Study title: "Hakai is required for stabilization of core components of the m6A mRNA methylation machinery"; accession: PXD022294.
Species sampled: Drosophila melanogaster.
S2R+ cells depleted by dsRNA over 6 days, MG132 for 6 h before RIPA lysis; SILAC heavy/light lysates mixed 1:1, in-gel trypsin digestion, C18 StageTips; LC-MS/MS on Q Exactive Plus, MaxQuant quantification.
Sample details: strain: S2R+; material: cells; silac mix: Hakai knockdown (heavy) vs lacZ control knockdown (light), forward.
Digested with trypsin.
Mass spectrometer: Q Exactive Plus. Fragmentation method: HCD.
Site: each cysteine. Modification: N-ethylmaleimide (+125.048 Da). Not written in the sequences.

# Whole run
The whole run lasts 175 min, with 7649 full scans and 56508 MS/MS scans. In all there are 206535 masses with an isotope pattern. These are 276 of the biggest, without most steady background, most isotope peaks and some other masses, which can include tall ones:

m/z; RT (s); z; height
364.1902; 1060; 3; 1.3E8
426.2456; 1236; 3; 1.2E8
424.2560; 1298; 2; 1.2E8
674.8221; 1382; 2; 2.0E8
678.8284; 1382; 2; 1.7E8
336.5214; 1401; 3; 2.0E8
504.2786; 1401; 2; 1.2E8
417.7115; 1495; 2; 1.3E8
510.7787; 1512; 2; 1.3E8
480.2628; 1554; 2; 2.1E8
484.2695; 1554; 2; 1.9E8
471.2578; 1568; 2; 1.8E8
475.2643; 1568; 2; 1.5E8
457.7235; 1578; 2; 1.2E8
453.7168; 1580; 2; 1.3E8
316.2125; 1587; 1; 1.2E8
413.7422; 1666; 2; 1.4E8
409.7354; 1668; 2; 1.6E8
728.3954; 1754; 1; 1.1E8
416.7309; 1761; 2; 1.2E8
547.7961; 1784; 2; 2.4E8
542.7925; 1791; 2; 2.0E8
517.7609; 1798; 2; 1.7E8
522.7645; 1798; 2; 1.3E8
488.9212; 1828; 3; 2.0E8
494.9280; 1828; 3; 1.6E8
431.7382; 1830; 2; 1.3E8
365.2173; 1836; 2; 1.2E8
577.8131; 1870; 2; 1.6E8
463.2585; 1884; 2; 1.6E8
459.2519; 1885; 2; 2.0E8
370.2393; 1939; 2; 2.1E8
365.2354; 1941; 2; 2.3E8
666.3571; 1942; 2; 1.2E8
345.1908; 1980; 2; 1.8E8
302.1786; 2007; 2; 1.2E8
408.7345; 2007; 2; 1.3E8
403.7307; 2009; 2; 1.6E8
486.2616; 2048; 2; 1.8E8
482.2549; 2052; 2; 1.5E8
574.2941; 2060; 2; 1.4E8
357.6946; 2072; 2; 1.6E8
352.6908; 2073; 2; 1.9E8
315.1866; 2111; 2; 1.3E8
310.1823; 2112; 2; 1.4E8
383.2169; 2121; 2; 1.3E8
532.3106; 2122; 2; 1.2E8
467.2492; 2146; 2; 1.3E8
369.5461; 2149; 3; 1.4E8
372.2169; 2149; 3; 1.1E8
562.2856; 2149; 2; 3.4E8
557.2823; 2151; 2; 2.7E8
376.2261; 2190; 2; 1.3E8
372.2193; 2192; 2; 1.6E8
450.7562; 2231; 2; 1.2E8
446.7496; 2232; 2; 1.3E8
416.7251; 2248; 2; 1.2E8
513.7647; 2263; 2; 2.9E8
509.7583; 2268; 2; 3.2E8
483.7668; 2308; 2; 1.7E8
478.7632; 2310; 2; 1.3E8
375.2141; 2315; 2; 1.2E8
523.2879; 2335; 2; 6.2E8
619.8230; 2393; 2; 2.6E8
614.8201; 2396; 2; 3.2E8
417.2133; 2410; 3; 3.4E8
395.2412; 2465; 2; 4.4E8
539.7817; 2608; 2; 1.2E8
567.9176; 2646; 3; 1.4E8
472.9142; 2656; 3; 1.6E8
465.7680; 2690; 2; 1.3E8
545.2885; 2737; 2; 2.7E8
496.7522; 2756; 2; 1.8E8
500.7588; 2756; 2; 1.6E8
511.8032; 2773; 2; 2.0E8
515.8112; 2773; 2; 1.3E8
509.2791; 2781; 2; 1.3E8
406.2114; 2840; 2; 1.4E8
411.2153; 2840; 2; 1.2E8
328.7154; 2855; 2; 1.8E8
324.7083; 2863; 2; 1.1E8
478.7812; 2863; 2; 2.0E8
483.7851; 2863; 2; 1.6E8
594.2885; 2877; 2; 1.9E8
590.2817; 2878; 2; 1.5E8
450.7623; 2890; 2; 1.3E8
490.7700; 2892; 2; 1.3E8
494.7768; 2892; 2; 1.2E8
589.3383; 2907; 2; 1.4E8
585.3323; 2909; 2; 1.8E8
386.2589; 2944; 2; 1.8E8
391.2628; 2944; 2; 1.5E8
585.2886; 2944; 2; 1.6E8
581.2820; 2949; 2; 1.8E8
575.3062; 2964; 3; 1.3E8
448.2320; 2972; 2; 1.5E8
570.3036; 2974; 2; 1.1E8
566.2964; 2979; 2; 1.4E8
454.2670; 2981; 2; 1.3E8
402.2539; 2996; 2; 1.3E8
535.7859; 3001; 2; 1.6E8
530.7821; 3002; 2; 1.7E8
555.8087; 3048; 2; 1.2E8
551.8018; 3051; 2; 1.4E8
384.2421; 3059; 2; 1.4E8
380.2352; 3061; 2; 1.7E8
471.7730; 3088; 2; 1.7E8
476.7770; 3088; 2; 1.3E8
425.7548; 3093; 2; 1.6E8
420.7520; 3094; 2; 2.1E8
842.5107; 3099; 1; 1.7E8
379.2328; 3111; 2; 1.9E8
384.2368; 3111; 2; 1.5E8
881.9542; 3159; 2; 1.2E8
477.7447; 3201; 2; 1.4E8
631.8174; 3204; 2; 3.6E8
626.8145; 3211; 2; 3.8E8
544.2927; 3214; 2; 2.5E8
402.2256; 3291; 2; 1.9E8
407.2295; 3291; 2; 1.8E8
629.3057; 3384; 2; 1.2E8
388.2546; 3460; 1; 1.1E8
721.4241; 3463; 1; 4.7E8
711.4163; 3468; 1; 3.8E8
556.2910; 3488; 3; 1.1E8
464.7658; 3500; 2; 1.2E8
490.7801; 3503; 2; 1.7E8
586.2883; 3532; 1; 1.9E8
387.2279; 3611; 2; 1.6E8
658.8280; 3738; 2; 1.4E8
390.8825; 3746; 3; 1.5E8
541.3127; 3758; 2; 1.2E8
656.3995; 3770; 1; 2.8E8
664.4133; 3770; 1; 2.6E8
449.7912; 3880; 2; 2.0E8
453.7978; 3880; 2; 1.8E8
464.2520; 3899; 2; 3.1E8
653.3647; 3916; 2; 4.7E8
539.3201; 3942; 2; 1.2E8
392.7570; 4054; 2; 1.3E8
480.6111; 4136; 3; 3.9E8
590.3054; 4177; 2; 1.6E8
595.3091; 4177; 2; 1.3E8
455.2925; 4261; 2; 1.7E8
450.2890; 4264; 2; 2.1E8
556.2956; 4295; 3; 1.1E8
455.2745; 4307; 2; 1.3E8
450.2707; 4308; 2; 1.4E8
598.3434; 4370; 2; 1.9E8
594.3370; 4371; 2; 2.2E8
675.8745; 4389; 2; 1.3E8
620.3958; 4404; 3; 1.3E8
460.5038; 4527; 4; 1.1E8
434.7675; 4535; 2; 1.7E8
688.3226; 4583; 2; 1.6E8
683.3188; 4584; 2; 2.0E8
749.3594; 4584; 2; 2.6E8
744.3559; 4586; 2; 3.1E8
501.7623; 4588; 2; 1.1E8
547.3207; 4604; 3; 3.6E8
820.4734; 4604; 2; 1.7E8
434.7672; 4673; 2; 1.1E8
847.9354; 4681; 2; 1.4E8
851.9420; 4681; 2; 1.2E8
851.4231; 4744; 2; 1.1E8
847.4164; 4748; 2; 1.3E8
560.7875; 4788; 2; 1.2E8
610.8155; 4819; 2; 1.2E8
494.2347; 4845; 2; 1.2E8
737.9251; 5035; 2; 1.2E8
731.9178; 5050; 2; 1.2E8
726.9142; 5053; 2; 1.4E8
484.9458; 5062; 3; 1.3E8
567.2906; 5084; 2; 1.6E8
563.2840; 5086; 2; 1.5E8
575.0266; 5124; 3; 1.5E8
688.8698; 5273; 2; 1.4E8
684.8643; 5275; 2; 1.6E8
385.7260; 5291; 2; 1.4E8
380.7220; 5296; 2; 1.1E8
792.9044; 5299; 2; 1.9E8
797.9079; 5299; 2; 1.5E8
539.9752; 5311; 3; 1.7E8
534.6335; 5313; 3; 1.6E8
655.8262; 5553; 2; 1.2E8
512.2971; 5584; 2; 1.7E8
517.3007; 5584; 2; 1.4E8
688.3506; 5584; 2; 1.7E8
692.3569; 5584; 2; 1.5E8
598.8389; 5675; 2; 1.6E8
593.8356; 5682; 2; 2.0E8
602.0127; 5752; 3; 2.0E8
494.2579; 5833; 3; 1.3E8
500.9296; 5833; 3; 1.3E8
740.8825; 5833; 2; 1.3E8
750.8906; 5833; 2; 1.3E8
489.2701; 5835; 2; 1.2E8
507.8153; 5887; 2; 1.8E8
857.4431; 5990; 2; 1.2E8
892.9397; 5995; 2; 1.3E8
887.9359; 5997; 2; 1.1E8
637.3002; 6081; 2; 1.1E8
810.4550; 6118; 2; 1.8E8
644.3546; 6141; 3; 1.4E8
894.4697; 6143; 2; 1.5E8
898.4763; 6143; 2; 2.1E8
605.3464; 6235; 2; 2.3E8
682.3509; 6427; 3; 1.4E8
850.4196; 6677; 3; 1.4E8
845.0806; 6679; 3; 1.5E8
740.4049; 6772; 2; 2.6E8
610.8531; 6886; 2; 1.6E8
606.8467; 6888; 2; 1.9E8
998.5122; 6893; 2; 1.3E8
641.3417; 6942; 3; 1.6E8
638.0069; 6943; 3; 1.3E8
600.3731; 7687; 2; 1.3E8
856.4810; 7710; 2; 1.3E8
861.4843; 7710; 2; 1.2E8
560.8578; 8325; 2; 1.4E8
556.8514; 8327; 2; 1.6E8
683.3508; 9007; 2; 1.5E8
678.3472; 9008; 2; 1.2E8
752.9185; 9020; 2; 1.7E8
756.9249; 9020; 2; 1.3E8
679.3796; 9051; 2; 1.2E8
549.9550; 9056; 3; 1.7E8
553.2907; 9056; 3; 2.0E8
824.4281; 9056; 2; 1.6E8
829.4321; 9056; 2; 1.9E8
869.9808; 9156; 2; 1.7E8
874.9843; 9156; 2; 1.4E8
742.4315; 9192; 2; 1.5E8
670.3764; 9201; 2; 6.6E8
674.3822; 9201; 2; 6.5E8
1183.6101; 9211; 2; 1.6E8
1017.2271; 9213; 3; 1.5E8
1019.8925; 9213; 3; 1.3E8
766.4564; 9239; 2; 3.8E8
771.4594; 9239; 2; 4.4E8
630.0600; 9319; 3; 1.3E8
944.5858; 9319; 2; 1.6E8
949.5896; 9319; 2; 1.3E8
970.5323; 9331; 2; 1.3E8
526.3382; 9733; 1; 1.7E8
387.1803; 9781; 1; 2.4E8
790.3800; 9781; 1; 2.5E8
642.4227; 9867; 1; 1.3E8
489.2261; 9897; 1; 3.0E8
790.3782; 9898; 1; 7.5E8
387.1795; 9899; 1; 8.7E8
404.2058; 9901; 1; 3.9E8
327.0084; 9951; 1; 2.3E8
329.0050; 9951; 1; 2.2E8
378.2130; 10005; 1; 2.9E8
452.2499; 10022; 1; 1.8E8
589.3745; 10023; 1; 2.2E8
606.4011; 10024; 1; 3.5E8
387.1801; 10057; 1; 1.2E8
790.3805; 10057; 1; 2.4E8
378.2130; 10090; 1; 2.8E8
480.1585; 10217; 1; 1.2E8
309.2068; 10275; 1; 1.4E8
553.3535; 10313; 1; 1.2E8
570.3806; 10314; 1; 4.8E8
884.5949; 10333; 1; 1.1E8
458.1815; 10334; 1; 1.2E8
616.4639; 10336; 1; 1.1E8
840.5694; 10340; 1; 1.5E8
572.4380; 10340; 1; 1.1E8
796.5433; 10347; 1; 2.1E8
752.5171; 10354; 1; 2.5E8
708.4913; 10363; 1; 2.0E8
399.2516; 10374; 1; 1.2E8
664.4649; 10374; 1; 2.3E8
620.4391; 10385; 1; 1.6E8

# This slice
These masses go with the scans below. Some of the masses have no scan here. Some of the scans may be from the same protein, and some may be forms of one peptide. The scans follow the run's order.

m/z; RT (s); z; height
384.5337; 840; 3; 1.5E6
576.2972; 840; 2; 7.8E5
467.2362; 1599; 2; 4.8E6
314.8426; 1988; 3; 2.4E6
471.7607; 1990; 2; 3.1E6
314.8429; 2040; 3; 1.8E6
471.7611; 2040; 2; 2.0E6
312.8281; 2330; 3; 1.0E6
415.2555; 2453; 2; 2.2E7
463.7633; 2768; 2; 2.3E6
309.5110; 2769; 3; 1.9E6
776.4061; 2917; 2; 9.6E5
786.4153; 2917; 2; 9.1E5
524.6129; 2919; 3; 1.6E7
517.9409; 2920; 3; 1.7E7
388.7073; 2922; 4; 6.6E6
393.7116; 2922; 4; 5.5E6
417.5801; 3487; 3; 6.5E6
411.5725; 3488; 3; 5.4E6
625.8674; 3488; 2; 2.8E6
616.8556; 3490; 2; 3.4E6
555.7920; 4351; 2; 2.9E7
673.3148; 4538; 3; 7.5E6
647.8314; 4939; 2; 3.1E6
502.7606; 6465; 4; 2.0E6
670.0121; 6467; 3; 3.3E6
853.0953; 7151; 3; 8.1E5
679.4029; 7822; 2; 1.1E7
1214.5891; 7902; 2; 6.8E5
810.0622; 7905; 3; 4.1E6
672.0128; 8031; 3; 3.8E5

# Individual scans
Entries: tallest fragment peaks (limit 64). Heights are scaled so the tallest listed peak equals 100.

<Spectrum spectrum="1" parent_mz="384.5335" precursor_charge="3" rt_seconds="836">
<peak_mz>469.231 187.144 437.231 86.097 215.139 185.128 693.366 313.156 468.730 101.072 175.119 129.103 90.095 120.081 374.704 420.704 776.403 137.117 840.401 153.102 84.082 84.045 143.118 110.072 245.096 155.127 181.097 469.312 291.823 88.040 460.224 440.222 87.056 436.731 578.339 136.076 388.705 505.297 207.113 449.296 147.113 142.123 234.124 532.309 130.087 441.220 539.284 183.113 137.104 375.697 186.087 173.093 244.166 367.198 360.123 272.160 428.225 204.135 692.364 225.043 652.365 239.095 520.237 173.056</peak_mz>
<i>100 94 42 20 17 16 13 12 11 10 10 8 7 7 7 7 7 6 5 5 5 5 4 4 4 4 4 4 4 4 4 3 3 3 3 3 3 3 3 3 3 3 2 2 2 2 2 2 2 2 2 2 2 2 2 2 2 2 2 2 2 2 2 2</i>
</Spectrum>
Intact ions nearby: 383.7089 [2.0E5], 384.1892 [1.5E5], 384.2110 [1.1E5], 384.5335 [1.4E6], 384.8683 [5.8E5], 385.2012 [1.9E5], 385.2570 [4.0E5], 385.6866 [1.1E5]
Explained peaks: 185.128 = y1; 449.296 = y3; 578.339 = y4; 693.366 = y5; 840.401 = y6; 420.704 = y6 2+; 469.231 = y7 2+; 313.156 = y7 3+; 215.139 = b2; 776.403 = y6-CH4SO; 388.705 = y6-CH4SO 2+; 437.231 = y7-CH4SO 2+; 460.224 = y7-H2O 2+; 441.220 = b4-H2O; 187.144 = a2; 245.096 = int. PM(+15.99); 360.123 = int. PM(+15.99)D; 84.045 = imm E-H2O; 86.097 = imm L/I; 88.040 = imm D; 101.072 = imm Q
Top candidate: TLPM(+15.99)DEQK(+8.01)R(+10.01) (99%)

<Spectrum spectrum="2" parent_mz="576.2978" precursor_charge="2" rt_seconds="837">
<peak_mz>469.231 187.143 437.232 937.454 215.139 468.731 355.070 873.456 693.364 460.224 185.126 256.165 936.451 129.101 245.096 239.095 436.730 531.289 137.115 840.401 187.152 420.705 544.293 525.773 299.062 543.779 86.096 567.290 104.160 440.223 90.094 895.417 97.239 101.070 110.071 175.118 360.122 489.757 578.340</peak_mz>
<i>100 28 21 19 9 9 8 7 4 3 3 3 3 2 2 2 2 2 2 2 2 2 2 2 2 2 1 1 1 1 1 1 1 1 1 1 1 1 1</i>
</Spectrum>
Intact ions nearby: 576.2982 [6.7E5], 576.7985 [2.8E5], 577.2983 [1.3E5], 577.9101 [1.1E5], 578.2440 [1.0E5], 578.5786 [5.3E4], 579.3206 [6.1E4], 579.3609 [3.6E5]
Same neutral mass as scan 1, at another charge and at about the same time. The peaks in common include that scan's b2, y1, y4, y5, y6, y6 2+ and y7 2+.
Explained peaks: 185.126 = y1; 578.340 = y4; 693.364 = y5; 840.401 = y6; 420.705 = y6 2+; 937.454 = y7; 469.231 = y7 2+; 525.773 = y8 2+; 215.139 = b2; 873.456 = y7-CH4SO; 437.232 = y7-CH4SO 2+; 460.224 = y7-H2O 2+; 187.143 = a2; 567.290 = prec-H2O 2+; 245.096 = int. PM(+15.99); 360.122 = int. PM(+15.99)D; 86.096 = imm L/I; 101.070 = imm Q
Top candidate: TLPM(+15.99)DEQK(+8.01)R(+10.01) (99%)

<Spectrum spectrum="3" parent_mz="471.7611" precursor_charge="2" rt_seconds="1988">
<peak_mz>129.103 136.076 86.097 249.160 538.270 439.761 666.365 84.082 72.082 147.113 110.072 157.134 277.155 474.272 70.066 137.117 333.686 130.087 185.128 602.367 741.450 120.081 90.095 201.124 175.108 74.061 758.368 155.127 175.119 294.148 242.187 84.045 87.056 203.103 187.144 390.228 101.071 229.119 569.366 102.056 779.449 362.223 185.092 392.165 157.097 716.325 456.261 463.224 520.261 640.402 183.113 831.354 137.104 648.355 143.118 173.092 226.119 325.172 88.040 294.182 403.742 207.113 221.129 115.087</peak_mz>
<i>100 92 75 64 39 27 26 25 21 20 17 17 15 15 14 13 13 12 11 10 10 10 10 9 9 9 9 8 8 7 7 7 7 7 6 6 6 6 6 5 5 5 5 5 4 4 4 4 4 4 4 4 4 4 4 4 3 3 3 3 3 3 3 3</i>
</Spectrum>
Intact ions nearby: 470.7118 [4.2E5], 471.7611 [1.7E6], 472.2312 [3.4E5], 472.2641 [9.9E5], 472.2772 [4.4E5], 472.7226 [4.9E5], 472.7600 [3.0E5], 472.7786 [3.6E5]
Explained peaks: 147.113 = y1; 294.148 = y2; 538.270 = y4; 666.365 = y5; 333.686 = y5 2+; 779.449 = y6; 390.228 = y6 2+; 277.155 = b2; 129.103 = y1-H2O; 130.087 = y1-NH3; 474.272 = y4-CH4SO; 520.261 = y4-H2O; 602.367 = y5-CH4SO; 325.172 = y5-NH3 2+; 249.160 = a2; 439.761 = prec-CH4SO 2+; 242.187 = int. LK; 392.165 = int. PFM(+15.99); 70.066 = imm P; 84.082 = imm K-NH3; 86.097 = imm L/I; 120.081 = imm F; 136.076 = imm Y
Top candidate: YLKPFM(+15.99)K (99%)

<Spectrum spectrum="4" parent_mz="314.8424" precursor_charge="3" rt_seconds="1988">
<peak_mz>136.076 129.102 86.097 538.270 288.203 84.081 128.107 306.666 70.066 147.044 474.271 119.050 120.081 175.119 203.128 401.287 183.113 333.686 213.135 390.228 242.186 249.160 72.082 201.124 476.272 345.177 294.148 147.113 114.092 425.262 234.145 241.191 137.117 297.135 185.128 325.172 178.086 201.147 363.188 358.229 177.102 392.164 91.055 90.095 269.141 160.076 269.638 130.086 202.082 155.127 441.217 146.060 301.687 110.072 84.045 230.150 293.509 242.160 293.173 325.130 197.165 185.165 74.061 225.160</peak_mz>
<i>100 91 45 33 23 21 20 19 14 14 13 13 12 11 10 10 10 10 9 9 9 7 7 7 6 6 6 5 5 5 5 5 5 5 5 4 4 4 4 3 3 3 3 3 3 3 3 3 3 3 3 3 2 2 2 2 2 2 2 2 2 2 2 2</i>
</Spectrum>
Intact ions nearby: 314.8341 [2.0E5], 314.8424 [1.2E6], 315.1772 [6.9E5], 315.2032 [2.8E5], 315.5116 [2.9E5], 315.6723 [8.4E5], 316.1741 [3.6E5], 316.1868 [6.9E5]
Same neutral mass as scan 3, at another charge and at about the same time. Shared peaks include scan 3's y1, y2, y4, y5 2+ and y6 2+.
Explained peaks: 147.113 = y1; 74.061 = y1 2+; 294.148 = y2; 441.217 = y3; 538.270 = y4; 269.638 = y4 2+; 333.686 = y5 2+; 390.228 = y6 2+; 203.128 = b3 2+; 129.102 = y1-H2O; 130.086 = y1-NH3; 230.150 = y2-CH4SO; 474.271 = y4-CH4SO; 301.687 = y5-CH4SO 2+; 325.172 = y5-NH3 2+; 358.229 = y6-CH4SO 2+; 249.160 = a2; 293.509 = prec-CH4SO 3+; 242.186 = int. LK; 392.164 = int. PFM(+15.99); 70.066 = imm P; 84.081 = imm K-NH3; 86.097 = imm L/I; 120.081 = imm F; 136.076 = imm Y
Top candidate: YLKPFM(+15.99)K (99%)

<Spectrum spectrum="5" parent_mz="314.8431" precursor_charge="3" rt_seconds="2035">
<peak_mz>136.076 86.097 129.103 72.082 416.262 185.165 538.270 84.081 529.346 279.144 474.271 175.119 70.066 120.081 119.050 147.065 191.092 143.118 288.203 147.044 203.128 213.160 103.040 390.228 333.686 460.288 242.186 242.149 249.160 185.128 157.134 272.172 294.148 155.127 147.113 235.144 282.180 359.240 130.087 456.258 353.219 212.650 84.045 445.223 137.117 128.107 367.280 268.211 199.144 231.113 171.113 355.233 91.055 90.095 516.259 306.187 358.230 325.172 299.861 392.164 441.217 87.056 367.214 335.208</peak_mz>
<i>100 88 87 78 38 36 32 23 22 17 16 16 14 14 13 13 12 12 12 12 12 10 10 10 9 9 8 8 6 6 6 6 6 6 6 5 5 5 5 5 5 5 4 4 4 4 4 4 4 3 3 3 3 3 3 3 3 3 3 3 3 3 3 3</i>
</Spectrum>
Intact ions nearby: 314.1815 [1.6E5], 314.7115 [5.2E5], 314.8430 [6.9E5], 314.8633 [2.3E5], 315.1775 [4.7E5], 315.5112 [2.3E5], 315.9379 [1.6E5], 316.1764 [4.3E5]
Same neutral mass as scan 3, at another charge. Shared peaks include scan 3's y1, y2, y4, y5 2+ and y6 2+.
Explained peaks: 147.113 = y1; 294.148 = y2; 441.217 = y3; 538.270 = y4; 333.686 = y5 2+; 390.228 = y6 2+; 203.128 = b3 2+; 129.103 = y1-H2O; 130.087 = y1-NH3; 474.271 = y4-CH4SO; 325.172 = y5-NH3 2+; 358.230 = y6-CH4SO 2+; 249.160 = a2; 392.164 = int. PFM(+15.99); 70.066 = imm P; 84.081 = imm K-NH3; 86.097 = imm L/I; 120.081 = imm F; 136.076 = imm Y
Top candidate: YLKPFM(+15.99)K (99%)

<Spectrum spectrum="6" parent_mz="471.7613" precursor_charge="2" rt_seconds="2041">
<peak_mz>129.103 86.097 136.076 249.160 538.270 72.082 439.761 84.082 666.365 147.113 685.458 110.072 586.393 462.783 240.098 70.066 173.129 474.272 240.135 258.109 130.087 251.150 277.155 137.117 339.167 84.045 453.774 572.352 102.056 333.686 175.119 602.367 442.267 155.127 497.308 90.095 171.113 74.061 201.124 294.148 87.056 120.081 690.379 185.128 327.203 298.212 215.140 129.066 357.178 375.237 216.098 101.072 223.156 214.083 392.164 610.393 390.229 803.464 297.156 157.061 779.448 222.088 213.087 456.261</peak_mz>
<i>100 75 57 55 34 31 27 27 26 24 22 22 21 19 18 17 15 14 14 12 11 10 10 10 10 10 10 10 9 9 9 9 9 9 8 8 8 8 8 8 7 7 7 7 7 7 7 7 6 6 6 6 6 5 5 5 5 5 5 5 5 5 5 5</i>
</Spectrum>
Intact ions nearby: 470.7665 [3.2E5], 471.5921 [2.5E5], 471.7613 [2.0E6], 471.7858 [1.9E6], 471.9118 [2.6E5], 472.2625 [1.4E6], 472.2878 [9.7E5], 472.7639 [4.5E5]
Same precursor as scan 3. Recurring here: that scan's b2, y1, y2, y4, y5, y5 2+, y6 and y6 2+.
Explained peaks: 147.113 = y1; 294.148 = y2; 538.270 = y4; 666.365 = y5; 333.686 = y5 2+; 779.448 = y6; 390.229 = y6 2+; 277.155 = b2; 129.103 = y1-H2O; 130.087 = y1-NH3; 474.272 = y4-CH4SO; 602.367 = y5-CH4SO; 249.160 = a2; 439.761 = prec-CH4SO 2+; 392.164 = int. PFM(+15.99); 70.066 = imm P; 84.082 = imm K-NH3; 86.097 = imm L/I; 120.081 = imm F; 136.076 = imm Y
Top candidate: YLKPFM(+15.99)K (98%)

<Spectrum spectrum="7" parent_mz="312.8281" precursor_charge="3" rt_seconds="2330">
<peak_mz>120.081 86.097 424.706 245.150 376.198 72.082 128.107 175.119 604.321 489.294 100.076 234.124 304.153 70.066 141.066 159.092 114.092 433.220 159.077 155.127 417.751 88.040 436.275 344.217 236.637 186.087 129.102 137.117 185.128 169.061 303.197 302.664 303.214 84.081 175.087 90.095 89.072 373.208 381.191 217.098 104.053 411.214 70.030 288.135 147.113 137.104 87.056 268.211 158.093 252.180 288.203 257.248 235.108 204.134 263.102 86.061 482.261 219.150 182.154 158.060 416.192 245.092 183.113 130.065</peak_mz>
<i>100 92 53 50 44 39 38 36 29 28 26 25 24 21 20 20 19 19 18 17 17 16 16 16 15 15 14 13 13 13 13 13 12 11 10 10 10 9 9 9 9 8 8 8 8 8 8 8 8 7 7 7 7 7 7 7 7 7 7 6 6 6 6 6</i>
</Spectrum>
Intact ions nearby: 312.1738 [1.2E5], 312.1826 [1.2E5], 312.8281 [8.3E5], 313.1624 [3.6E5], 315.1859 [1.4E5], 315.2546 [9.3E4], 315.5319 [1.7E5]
Explained peaks: 175.119 = y1; 303.214 = y2; 489.294 = y3; 245.150 = y3 2+; 604.321 = y4; 302.664 = y4 2+; 376.198 = y5 2+; 433.220 = y6 2+; 186.087 = b2; 236.637 = y3-NH3 2+; 424.706 = y6-NH3 2+; 169.061 = b2-NH3; 158.093 = a2; 84.081 = imm K-NH3; 87.056 = imm N; 88.040 = imm D; 120.081 = imm F; 159.092 = imm W
Top candidate: ANFDWKR (99%)

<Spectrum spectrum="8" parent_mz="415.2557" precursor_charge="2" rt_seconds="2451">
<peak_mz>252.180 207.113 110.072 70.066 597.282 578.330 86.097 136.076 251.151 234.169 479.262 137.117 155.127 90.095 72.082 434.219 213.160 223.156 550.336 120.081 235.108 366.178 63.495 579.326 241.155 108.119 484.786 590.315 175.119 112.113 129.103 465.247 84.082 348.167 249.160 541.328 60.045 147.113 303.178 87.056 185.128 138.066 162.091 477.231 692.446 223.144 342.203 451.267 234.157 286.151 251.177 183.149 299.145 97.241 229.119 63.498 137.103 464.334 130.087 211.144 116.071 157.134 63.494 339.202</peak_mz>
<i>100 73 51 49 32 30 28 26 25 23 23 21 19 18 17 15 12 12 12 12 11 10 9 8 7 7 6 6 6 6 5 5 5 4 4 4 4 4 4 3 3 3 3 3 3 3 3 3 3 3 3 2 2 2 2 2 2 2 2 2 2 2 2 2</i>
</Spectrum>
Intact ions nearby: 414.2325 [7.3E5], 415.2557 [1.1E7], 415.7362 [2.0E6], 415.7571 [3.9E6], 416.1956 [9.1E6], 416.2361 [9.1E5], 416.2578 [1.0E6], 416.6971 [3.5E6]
Explained peaks: 155.127 = y1; 252.180 = y2; 464.334 = y4; 692.446 = y6; 251.151 = b2; 366.178 = b3; 479.262 = b4; 578.330 = b5; 137.117 = y1-H2O; 234.169 = y2-H2O; 348.167 = b3-H2O; 223.156 = a2; 451.267 = a4; 550.336 = a5; 213.160 = int. LV; 229.119 = int. LD; 342.203 = int. LDL; 70.066 = imm P; 72.082 = imm V; 86.097 = imm L/I; 110.072 = imm H
Top candidate: HLDLVPK(+8.01) (99%)

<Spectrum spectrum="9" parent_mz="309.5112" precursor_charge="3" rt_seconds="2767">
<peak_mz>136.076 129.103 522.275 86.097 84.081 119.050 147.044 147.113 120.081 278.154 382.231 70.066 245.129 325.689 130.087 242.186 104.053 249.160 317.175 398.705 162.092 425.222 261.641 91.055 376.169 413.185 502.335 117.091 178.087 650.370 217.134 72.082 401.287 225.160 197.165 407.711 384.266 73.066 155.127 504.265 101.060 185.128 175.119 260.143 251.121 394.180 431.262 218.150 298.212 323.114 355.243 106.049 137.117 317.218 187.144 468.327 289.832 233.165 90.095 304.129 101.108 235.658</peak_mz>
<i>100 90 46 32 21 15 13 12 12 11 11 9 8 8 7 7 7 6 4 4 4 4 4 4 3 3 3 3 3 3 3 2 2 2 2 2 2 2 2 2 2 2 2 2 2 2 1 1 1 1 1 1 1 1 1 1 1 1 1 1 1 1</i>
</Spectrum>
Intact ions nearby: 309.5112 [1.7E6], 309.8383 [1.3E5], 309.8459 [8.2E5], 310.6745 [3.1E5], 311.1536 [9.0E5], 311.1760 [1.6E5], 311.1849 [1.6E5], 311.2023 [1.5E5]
Against scan 4, the neutral mass is about 15.99 Da lighter. The peaks in common include scan 4's y1. Shifted by that mass, divided by the ion's charge: scan 4's y2 to 278.154, y3 to 425.222, y4 to 522.275, y4 2+ to 261.641, y5 2+ to 325.689.
Explained peaks: 147.113 = y1; 278.154 = y2; 425.222 = y3; 522.275 = y4; 261.641 = y4 2+; 650.370 = y5; 325.689 = y5 2+; 382.231 = y6 2+; 129.103 = y1-H2O; 130.087 = y1-NH3; 260.143 = y2-H2O; 504.265 = y4-H2O; 317.175 = y5-NH3 2+; 249.160 = a2; 217.134 = int. PF-CO; 242.186 = int. LK; 245.129 = int. PF; 376.169 = int. PFM; 70.066 = imm P; 84.081 = imm K-NH3; 86.097 = imm L/I; 101.108 = imm K; 104.053 = imm M; 120.081 = imm F; 136.076 = imm Y
Top candidate: YLKPFMK (99%)

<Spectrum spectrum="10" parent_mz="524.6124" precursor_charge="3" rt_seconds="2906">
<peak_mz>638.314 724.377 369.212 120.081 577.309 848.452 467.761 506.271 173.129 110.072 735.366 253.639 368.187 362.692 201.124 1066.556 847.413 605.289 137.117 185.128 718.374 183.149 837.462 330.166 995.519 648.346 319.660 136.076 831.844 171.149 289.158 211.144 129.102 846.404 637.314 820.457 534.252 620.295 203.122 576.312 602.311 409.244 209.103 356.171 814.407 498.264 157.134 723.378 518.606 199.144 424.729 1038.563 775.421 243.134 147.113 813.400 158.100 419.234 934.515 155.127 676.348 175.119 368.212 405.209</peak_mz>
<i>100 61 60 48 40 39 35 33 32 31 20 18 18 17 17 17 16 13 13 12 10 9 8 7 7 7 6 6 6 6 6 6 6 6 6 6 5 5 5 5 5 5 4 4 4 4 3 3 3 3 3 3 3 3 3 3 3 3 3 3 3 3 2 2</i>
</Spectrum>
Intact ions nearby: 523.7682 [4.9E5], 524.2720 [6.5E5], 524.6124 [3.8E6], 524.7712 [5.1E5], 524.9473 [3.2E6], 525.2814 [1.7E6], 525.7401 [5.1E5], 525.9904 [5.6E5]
Explained peaks: 185.128 = y1; 369.212 = y3; 506.271 = y4; 253.639 = y4 2+; 577.309 = y5; 289.158 = y5 2+; 724.377 = y6; 362.692 = y6 2+; 837.462 = y7; 419.234 = y7 2+; 934.515 = y8; 467.761 = y8 2+; 409.244 = b3; 638.314 = b5; 319.660 = b5 2+; 735.366 = b6; 368.187 = b6 2+; 848.452 = b7; 424.729 = b7 2+; 995.519 = b8; 498.264 = b8 2+; 1066.556 = b9; 602.311 = b10 2+; 820.457 = a7; 1038.563 = a9; 518.606 = prec-H2O 3+; 183.149 = int. PL-CO; 209.103 = int. AH; 211.144 = int. PL; 243.134 = int. LE; 356.171 = int. FAH; 110.072 = imm H; 120.081 = imm F
Top candidate: R(+10.01)LENDPLFAHPSR(+10.01) (99%)

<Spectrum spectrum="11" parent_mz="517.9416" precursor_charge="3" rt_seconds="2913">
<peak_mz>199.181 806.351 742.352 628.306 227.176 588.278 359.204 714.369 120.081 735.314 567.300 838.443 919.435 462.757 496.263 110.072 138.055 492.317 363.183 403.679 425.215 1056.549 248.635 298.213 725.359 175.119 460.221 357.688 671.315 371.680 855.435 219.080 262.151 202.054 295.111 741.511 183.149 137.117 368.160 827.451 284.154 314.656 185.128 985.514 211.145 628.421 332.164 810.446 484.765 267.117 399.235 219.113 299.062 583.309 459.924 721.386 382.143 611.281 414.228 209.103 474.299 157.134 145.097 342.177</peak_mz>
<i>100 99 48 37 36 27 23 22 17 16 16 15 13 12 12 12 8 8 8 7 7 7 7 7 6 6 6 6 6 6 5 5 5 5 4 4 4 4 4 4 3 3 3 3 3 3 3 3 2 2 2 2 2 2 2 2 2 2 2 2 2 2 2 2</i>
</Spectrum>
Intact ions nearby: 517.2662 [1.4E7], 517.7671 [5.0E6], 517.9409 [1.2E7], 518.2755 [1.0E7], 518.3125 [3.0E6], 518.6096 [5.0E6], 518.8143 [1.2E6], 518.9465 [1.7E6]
Explained peaks: 175.119 = y1; 262.151 = y2; 359.204 = y3; 496.263 = y4; 248.635 = y4 2+; 567.300 = y5; 284.154 = y5 2+; 714.369 = y6; 357.688 = y6 2+; 827.451 = y7; 414.228 = y7 2+; 462.757 = y8 2+; 399.235 = b3; 628.306 = b5; 314.656 = b5 2+; 725.359 = b6; 363.183 = b6 2+; 838.443 = b7; 985.514 = b8; 1056.549 = b9; 342.177 = y3-NH3; 611.281 = b5-NH3; 810.446 = a7; 110.072 = imm H; 120.081 = imm F
Top candidate: RLENDPLFAHPSR (99%)
Looks chimeric with: IIAM(+15.99)YYSR (2+), giving 227.176 = b2; 298.213 = b3; 425.215 = y3; 588.278 = y4; 735.314 = y5; 806.351 = y6; 919.435 = y7

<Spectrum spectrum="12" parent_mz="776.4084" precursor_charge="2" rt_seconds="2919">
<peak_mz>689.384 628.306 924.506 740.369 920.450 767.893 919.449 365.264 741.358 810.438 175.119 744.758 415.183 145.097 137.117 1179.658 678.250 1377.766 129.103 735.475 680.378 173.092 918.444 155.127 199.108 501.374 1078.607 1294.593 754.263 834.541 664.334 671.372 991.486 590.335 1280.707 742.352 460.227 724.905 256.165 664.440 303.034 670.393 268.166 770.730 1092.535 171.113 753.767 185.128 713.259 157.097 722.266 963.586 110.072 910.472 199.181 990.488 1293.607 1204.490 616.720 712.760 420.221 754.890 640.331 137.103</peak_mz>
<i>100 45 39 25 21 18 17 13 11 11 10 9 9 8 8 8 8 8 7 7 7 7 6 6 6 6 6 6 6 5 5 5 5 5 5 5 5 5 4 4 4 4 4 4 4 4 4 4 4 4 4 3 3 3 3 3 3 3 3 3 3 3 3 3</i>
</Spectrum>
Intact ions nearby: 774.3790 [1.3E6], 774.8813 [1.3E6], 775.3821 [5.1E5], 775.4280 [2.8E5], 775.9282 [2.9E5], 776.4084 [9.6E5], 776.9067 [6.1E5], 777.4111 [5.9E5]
Explained peaks: 175.119 = y1; 924.506 = y8; 628.306 = b5; 810.438 = y7-NH3; 767.893 = prec-NH3 2+; 110.072 = imm H
Top candidate: RLENDPLFAHPSR (60%) or another sequence or form (40%)

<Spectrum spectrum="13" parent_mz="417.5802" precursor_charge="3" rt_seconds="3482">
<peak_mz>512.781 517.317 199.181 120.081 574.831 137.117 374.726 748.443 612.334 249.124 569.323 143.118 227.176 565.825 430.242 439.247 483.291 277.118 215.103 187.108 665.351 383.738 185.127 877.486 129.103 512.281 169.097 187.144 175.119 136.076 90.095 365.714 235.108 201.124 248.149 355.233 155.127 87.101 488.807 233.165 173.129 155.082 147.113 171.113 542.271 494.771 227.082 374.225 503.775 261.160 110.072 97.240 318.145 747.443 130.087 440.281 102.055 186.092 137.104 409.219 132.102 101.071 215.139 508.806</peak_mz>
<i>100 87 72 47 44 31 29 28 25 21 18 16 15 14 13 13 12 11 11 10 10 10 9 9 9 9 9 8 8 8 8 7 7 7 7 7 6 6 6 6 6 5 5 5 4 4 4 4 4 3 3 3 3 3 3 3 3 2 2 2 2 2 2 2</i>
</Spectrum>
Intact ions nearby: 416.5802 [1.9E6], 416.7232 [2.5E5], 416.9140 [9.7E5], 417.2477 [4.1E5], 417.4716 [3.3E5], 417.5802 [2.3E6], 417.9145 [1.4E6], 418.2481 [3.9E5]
Explained peaks: 185.127 = y1; 355.233 = y3; 483.291 = y4; 612.334 = y5; 748.443 = y6; 374.726 = y6 2+; 877.486 = y7; 439.247 = y7 2+; 512.781 = y8 2+; 569.323 = y9 2+; 227.176 = b2; 430.242 = y7-H2O 2+; 503.775 = y8-H2O 2+; 199.181 = a2; 143.118 = int. GL-CO; 171.113 = int. GL; 233.165 = int. IF-CO; 249.124 = int. FE-CO; 261.160 = int. IF; 277.118 = int. FE; 542.271 = int. FEK(+8.01)E; 101.071 = imm Q; 102.055 = imm E; 120.081 = imm F
Top candidate: LIFEK(+8.01)EQGLR(+10.01) (99%)

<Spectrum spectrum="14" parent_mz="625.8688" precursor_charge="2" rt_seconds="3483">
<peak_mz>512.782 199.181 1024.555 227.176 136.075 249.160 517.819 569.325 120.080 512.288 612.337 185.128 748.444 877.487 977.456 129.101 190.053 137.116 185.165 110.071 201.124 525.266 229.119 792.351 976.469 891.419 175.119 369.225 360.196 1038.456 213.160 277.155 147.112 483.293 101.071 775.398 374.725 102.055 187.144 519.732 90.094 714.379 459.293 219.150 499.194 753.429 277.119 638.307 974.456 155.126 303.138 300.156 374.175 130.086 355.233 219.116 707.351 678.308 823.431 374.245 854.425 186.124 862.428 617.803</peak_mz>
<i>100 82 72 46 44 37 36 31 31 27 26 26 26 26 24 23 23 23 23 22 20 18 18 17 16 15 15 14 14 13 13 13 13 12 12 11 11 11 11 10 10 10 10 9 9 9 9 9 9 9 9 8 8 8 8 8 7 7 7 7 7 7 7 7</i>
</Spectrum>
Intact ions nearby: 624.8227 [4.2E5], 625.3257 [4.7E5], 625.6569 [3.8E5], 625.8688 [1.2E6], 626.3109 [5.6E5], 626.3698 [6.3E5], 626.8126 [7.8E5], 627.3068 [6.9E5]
Same neutral mass as scan 13, at another charge and at about the same time. The peaks in common include that scan's y3, y4, y5, y6, y6 2+, y7, y8 2+ and y9 2+.
Explained peaks: 185.128 = y1; 355.233 = y3; 483.293 = y4; 612.337 = y5; 748.444 = y6; 374.725 = y6 2+; 877.487 = y7; 1024.555 = y8; 512.782 = y8 2+; 569.325 = y9 2+; 227.176 = b2; 374.245 = b3; 199.181 = a2; 277.119 = int. FE; 101.071 = imm Q; 102.055 = imm E; 120.080 = imm F
Top candidate: LIFEK(+8.01)EQGLR(+10.01) (99%)

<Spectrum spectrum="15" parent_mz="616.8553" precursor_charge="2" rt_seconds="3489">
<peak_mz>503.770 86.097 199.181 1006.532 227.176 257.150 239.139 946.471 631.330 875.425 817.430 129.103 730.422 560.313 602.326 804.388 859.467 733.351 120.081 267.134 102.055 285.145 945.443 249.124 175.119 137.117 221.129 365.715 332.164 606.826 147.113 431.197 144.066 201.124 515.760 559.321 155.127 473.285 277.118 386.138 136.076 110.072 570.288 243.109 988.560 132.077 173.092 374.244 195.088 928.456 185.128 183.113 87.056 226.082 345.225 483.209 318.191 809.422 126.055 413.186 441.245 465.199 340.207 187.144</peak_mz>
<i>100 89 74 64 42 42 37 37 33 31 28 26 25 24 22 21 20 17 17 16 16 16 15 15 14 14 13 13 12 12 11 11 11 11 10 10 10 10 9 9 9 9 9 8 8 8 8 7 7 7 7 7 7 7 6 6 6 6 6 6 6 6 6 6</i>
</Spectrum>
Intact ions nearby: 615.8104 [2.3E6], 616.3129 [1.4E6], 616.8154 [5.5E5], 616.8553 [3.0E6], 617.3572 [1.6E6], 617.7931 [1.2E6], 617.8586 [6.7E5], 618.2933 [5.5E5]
Compared with scan 13, this peptide measures about 18.02 Da lighter. The peaks in common include scan 13's b2. Moved by the same mass, divided by the ion's charge: that scan's y6 to 730.422, y6 2+ to 365.715, y7 to 859.467, y8 2+ to 503.770, y9 2+ to 560.313.
Explained peaks: 175.119 = y1; 345.225 = y3; 473.285 = y4; 602.326 = y5; 730.422 = y6; 365.715 = y6 2+; 859.467 = y7; 1006.532 = y8; 503.770 = y8 2+; 560.313 = y9 2+; 227.176 = b2; 374.244 = b3; 199.181 = a2; 249.124 = int. FE-CO; 277.118 = int. FE; 86.097 = imm L/I; 102.055 = imm E; 120.081 = imm F
Top candidate: LIFEKEQGLR (99%)

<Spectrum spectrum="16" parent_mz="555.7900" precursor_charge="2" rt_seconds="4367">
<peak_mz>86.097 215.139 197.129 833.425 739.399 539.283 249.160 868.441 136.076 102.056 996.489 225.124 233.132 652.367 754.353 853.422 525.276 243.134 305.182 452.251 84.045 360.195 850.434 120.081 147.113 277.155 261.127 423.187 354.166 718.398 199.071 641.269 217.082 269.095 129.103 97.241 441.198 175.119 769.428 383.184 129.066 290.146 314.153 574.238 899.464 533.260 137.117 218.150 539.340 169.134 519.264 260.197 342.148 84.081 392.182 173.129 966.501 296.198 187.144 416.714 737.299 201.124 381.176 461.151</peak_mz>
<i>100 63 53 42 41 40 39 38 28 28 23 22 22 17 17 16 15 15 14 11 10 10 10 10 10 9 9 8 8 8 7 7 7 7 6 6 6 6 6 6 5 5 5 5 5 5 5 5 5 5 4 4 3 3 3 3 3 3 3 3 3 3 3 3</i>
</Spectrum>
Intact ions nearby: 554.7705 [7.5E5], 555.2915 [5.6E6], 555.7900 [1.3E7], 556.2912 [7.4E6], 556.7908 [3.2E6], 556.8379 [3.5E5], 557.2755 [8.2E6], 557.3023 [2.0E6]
Explained peaks: 147.113 = y1; 218.150 = y2; 305.182 = y3; 452.251 = y4; 539.283 = y5; 652.367 = y6; 739.399 = y7; 868.441 = y8; 243.134 = b2; 129.103 = y1-H2O; 201.124 = y2-NH3; 850.434 = y8-H2O; 225.124 = b2-H2O; 354.166 = b3-H2O; 441.198 = b4-H2O; 102.056 = a1; 215.139 = a2; 199.071 = int. ES-H2O; 217.082 = int. ES; 84.045 = imm E-H2O; 84.081 = imm K-NH3; 86.097 = imm L/I; 120.081 = imm F
Top candidate: EIESLSFSAK (99%)
Looks chimeric with: IYDSEELLK (2+), giving 260.197 = y2; 277.155 = b2; 392.182 = b3; 718.398 = y6; 737.299 = b6; 833.425 = y7; 996.489 = y8

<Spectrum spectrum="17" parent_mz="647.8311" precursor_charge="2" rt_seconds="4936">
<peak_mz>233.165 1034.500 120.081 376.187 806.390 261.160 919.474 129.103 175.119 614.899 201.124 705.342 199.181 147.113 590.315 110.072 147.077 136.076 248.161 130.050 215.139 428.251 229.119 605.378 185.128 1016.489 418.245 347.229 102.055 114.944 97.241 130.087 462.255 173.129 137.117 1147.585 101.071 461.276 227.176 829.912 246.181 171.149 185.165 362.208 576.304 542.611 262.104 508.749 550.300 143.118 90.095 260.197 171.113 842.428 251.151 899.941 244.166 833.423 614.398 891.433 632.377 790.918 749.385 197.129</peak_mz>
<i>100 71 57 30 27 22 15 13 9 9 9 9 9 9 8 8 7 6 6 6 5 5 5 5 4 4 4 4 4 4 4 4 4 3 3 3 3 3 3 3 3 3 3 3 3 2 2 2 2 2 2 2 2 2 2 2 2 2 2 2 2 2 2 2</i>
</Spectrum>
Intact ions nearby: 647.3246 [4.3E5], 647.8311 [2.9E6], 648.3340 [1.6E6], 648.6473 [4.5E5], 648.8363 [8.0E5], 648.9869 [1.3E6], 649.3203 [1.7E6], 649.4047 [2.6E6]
Explained peaks: 147.113 = y1; 248.161 = y2; 347.229 = y3; 462.255 = y4; 806.390 = y7; 919.474 = y8; 1034.500 = y9; 1147.585 = y10; 261.160 = b2; 376.187 = b3; 590.315 = b5; 705.342 = b6; 129.103 = y1-H2O; 130.087 = y1-NH3; 1016.489 = y9-H2O; 508.749 = y9-H2O 2+; 233.165 = a2; 173.129 = int. VT-CO; 197.129 = int. LT-H2O; 201.124 = int. VT; 215.139 = int. LT; 229.119 = int. ID; 101.071 = imm Q; 120.081 = imm F
Top candidate: FIDLTDQDVTK (99%)

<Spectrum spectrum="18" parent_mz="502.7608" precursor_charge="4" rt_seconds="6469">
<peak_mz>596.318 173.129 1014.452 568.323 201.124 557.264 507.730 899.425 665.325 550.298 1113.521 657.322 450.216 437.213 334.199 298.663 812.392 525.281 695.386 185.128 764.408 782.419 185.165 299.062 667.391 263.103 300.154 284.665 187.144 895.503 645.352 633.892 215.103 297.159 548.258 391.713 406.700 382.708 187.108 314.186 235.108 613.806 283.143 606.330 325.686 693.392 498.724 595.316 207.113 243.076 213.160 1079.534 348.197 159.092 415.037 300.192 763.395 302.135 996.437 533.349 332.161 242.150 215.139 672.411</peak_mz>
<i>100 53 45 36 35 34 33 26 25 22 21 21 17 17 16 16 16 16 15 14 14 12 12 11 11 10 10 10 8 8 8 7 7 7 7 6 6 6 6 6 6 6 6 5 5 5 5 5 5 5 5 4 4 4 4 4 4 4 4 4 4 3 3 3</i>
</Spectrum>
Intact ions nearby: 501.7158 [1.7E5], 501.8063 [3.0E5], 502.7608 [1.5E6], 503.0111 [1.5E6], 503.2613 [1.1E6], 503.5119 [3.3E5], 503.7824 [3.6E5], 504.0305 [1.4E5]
Explained peaks: 185.128 = y1; 300.154 = y2; 437.213 = y3; 550.298 = y4; 665.325 = y5; 812.392 = y6; 406.700 = y6 2+; 899.425 = y7; 450.216 = y7 2+; 1014.452 = y8; 507.730 = y8 2+; 1113.521 = y9; 557.264 = y9 2+; 613.806 = y10 2+; 657.322 = y11 2+; 314.186 = b2; 525.281 = b4; 596.318 = b5; 298.663 = b5 2+; 695.386 = b6; 348.197 = b6 2+; 782.419 = b7; 391.713 = b7 2+; 895.503 = b8; 996.437 = y8-H2O; 498.724 = y8-H2O 2+; 548.258 = y9-H2O 2+; 297.159 = b2-NH3; 764.408 = b7-H2O; 382.708 = b7-H2O 2+; 568.323 = a5; 667.391 = a6; 173.129 = int. SL-CO; 185.165 = int. LV-CO; 187.108 = int. VS; 201.124 = int. SL; 207.113 = int. SF-CO; 213.160 = int. LV; 215.103 = int. VD; 235.108 = int. SF; 263.103 = int. FD; 300.192 = int. VSL; 302.135 = int. VDS
Top candidate: FR(+10.01)PNAVSLVDSFDLHDR(+10.01) (99%)

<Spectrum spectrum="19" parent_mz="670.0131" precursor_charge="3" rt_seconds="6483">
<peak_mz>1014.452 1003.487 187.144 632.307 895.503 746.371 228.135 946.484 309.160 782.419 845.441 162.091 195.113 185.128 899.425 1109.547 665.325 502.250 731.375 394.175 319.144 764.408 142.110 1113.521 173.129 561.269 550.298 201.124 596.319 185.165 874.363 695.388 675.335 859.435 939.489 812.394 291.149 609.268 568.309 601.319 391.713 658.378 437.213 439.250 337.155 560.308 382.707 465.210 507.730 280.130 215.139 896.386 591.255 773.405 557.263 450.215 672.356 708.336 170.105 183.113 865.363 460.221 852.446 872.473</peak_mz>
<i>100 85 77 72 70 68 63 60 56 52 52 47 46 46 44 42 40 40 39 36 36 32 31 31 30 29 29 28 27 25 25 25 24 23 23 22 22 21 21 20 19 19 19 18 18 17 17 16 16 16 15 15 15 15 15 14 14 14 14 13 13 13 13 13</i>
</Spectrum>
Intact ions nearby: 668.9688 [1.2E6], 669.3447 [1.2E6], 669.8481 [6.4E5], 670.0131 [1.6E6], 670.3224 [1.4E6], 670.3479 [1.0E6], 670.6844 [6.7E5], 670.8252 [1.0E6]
The same neutral mass as scan 18, in a different charge state and at about the same time. Shared peaks include that scan's y5, y6, y7, y7 2+, y8, y8 2+, y9 and y9 2+.
Explained peaks: 185.128 = y1; 437.213 = y3; 550.298 = y4; 665.325 = y5; 812.394 = y6; 899.425 = y7; 450.215 = y7 2+; 1014.452 = y8; 507.730 = y8 2+; 1113.521 = y9; 557.263 = y9 2+; 596.319 = b5; 695.388 = b6; 782.419 = b7; 391.713 = b7 2+; 895.503 = b8; 672.356 = b12 2+; 764.408 = b7-H2O; 382.707 = b7-H2O 2+; 439.250 = b8-H2O 2+
Top candidate: FR(+10.01)PNAVSLVDSFDLHDR(+10.01) (99%)

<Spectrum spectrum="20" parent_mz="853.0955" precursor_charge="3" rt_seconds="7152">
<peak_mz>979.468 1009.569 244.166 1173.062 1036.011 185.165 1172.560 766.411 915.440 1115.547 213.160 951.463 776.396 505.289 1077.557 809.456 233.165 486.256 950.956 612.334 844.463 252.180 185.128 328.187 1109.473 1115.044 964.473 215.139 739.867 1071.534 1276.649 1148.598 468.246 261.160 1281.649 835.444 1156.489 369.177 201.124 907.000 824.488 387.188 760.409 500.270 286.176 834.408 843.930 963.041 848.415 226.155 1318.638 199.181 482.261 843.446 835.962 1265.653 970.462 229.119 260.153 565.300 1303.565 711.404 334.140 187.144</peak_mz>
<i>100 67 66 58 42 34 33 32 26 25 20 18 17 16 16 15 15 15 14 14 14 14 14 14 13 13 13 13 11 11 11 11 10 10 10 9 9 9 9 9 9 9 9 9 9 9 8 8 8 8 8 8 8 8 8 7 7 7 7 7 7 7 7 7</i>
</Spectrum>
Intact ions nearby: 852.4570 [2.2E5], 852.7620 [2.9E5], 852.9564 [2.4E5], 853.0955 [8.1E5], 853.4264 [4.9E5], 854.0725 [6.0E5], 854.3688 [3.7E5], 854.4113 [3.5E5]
Explained peaks: 1281.649 = y10; 776.396 = y13 2+; 915.440 = y15 2+; 950.956 = y16 2+; 979.468 = y17 2+; 1036.011 = y18 2+; 1071.534 = y19 2+; 1115.044 = y20 2+; 1172.560 = y21 2+; 213.160 = b2; 328.187 = b3; 486.256 = b5; 970.462 = y17-H2O 2+; 468.246 = b5-H2O; 185.165 = a2; 387.188 = int. LDSA; 951.463 = y16 2+ isotope; 1115.547 = y20 2+ isotope; 1173.062 = y21 2+ isotope
Top candidate: VLDSALGAYDGNVYEHIFESTKK isolated at M+1 (90%)

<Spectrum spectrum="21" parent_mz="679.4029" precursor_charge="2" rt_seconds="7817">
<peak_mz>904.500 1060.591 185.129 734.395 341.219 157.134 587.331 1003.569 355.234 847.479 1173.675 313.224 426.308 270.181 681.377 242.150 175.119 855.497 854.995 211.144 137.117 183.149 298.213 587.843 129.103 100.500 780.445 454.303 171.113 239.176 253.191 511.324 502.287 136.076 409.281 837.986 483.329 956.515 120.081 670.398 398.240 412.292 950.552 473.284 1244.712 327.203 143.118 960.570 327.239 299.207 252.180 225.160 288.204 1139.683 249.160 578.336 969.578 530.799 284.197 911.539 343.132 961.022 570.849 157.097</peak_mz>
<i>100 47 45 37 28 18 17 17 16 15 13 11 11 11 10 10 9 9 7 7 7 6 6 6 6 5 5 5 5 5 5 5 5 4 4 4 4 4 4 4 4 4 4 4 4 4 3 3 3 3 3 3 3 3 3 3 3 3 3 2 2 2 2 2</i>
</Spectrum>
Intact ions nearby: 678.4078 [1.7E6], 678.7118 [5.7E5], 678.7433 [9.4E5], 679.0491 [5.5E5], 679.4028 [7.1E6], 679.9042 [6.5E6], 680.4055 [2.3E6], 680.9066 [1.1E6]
Explained peaks: 175.119 = y1; 288.204 = y2; 473.284 = y4; 587.331 = y5; 734.395 = y6; 847.479 = y7; 904.500 = y8; 1003.569 = y9; 502.287 = y9 2+; 1060.591 = y10; 530.799 = y10 2+; 1173.675 = y11; 1244.712 = y12; 185.129 = b2; 298.213 = b3; 355.234 = b4; 454.303 = b5; 511.324 = b6; 157.134 = a2; 327.239 = a4; 426.308 = a5; 483.329 = a6; 670.398 = prec-H2O 2+; 129.103 = int. GV-CO; 143.118 = int. LG-CO; 157.097 = int. GV; 171.113 = int. LG; 242.150 = int. ALG; 270.181 = int. LGV; 327.203 = int. LGVG; 341.219 = int. ALGV; 120.081 = imm F
Top candidate: IALGVGLFNNAIR (99%)

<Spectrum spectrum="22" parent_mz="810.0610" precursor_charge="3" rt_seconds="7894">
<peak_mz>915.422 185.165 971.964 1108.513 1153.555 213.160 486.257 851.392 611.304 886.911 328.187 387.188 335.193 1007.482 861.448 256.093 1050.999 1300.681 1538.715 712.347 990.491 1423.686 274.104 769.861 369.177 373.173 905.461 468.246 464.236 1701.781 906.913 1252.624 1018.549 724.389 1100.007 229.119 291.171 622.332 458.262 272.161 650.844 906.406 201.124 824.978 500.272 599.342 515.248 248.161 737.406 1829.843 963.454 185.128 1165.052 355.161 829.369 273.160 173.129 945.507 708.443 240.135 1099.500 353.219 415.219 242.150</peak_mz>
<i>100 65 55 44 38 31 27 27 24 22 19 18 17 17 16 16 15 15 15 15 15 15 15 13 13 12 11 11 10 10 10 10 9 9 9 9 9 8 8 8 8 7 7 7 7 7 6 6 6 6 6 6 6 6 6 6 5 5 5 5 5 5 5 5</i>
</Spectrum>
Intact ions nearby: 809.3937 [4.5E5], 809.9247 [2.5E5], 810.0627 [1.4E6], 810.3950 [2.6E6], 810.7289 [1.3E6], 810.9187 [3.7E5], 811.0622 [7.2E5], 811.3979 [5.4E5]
Explained peaks: 248.161 = y2; 335.193 = y3; 464.236 = y4; 611.304 = y5; 724.389 = y6; 861.448 = y7; 990.491 = y8; 1153.555 = y9; 1252.624 = y10; 1423.686 = y12; 712.347 = y12 2+; 1538.715 = y13; 769.861 = y13 2+; 1701.781 = y14; 851.392 = y14 2+; 886.911 = y15 2+; 1829.843 = y16; 915.422 = y16 2+; 971.964 = y17 2+; 1007.482 = y18 2+; 1050.999 = y19 2+; 1108.513 = y20 2+; 1165.052 = y21 2+; 213.160 = b2; 328.187 = b3; 415.219 = b4; 486.257 = b5; 599.342 = b6; 906.913 = y16-NH3 2+; 963.454 = y17-NH3 2+; 1099.500 = y20-H2O 2+; 1100.007 = y20-NH3 2+; 468.246 = b5-H2O; 185.165 = a2; 458.262 = a5; 185.128 = int. AL; 201.124 = int. LD-CO; 229.119 = int. LD; 242.150 = int. ALG; 256.093 = int. DSA-H2O; 272.161 = int. SAL; 274.104 = int. DSA; 387.188 = int. LDSA
Top candidate: VLDSALGAYDGNVYEHIFESTK (99%)

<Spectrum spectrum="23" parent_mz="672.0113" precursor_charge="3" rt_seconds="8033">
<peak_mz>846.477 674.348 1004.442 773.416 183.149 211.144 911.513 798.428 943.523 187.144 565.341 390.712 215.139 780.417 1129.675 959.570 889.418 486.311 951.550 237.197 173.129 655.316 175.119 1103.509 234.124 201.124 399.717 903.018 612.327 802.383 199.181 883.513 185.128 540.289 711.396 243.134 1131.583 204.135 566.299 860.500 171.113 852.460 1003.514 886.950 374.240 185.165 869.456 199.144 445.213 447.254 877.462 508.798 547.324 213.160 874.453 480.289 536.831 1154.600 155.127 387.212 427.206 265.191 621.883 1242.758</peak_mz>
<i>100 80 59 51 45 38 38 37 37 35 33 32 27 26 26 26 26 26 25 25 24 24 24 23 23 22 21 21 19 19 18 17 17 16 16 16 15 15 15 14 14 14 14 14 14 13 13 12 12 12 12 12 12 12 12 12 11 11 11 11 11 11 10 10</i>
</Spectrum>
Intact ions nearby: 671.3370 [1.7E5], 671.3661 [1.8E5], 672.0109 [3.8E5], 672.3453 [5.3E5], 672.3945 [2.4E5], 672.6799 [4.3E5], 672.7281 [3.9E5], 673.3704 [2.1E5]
Explained peaks: 175.119 = y1; 427.206 = y3; 540.289 = y4; 655.316 = y5; 802.383 = y6; 889.418 = y7; 445.213 = y7 2+; 1004.442 = y8; 1103.509 = y9; 612.327 = b5; 711.396 = b6; 798.428 = b7; 399.717 = b7 2+; 911.513 = b8; 780.417 = b7-H2O; 390.712 = b7-H2O 2+; 447.254 = b8-H2O 2+; 883.513 = a8
Top candidate: (+26.02)-FRPNAVSLVDSFDLHDR (65%) or another sequence or form (35%)

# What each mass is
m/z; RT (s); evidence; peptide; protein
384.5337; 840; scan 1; TLPM(+15.99)DEQK(+8.01)R(+10.01); Acyl-coenzyme A oxidase (Q95TH0)
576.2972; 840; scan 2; TLPM(+15.99)DEQK(+8.01)R(+10.01); Acyl-coenzyme A oxidase (Q95TH0)
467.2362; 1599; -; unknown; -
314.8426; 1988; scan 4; YLKPFM(+15.99)K; Acox1
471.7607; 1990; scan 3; YLKPFM(+15.99)K; Acox1
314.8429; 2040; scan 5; YLKPFM(+15.99)K; Acox1
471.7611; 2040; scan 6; YLKPFM(+15.99)K; Acox1
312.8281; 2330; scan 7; ANFDWKR; Acyl-coenzyme A oxidase (Q95TH0)
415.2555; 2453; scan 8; HLDLVPK(+8.01); Acyl-coenzyme A oxidase (Q95TH0)
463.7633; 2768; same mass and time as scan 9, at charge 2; YLKPFMK; Acox1
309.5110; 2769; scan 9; YLKPFMK; Acox1
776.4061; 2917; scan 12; RLENDPLFAHPSR (uncertain); Acyl-coenzyme A oxidase (Q95TH0), if the peptide is right
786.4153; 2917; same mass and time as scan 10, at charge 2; R(+10.01)LENDPLFAHPSR(+10.01); Acyl-coenzyme A oxidase (Q95TH0)
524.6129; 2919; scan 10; R(+10.01)LENDPLFAHPSR(+10.01); Acyl-coenzyme A oxidase (Q95TH0)
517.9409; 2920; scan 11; RLENDPLFAHPSR; Acyl-coenzyme A oxidase (Q95TH0)
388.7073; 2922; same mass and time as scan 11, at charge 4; RLENDPLFAHPSR; Acyl-coenzyme A oxidase (Q95TH0)
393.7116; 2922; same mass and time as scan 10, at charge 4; R(+10.01)LENDPLFAHPSR(+10.01); Acyl-coenzyme A oxidase (Q95TH0)
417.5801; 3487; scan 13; LIFEK(+8.01)EQGLR(+10.01); Acyl-coenzyme A oxidase (Q95TH0)
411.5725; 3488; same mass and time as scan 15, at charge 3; LIFEKEQGLR; Acyl-coenzyme A oxidase (Q95TH0)
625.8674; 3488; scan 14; LIFEK(+8.01)EQGLR(+10.01); Acyl-coenzyme A oxidase (Q95TH0)
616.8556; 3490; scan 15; LIFEKEQGLR; Acyl-coenzyme A oxidase (Q95TH0)
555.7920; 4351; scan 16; EIESLSFSAK; Acyl-coenzyme A oxidase (Q95TH0)
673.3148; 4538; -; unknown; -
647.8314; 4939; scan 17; FIDLTDQDVTK; Acox1
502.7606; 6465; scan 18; FR(+10.01)PNAVSLVDSFDLHDR(+10.01); Acox1
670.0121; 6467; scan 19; FR(+10.01)PNAVSLVDSFDLHDR(+10.01); Acox1
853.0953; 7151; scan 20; VLDSALGAYDGNVYEHIFESTKK isolated at M+1; Acox1
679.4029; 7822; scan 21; IALGVGLFNNAIR; Acyl-coenzyme A oxidase (Q95TH0)
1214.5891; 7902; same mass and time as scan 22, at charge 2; VLDSALGAYDGNVYEHIFESTK; Acox1
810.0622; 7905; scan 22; VLDSALGAYDGNVYEHIFESTK; Acox1
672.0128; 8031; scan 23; (+26.02)-FRPNAVSLVDSFDLHDR (uncertain); Acox1, if the peptide is right

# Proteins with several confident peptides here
- Scans 1, 2, 7, 8, 10, 11, 13, 14, 15, 16 and 21: 7 peptides of Acyl-coenzyme A oxidase (CG17544, Q95TH0). These scans cover residues 25-31, 34-43, 51-72, 83-99 and 121-133 of its 693 residues. Scan 12 may belong here too.
- Scans 3, 4, 5, 6, 9, 17, 18, 19, 20 and 22: 5 peptides of Acyl-coenzyme A oxidase 1 (Acox1, Q7KML2). These scans cover residues 584-594, 606-645 and 660-666 of its 669 residues. Scan 23 may belong here too.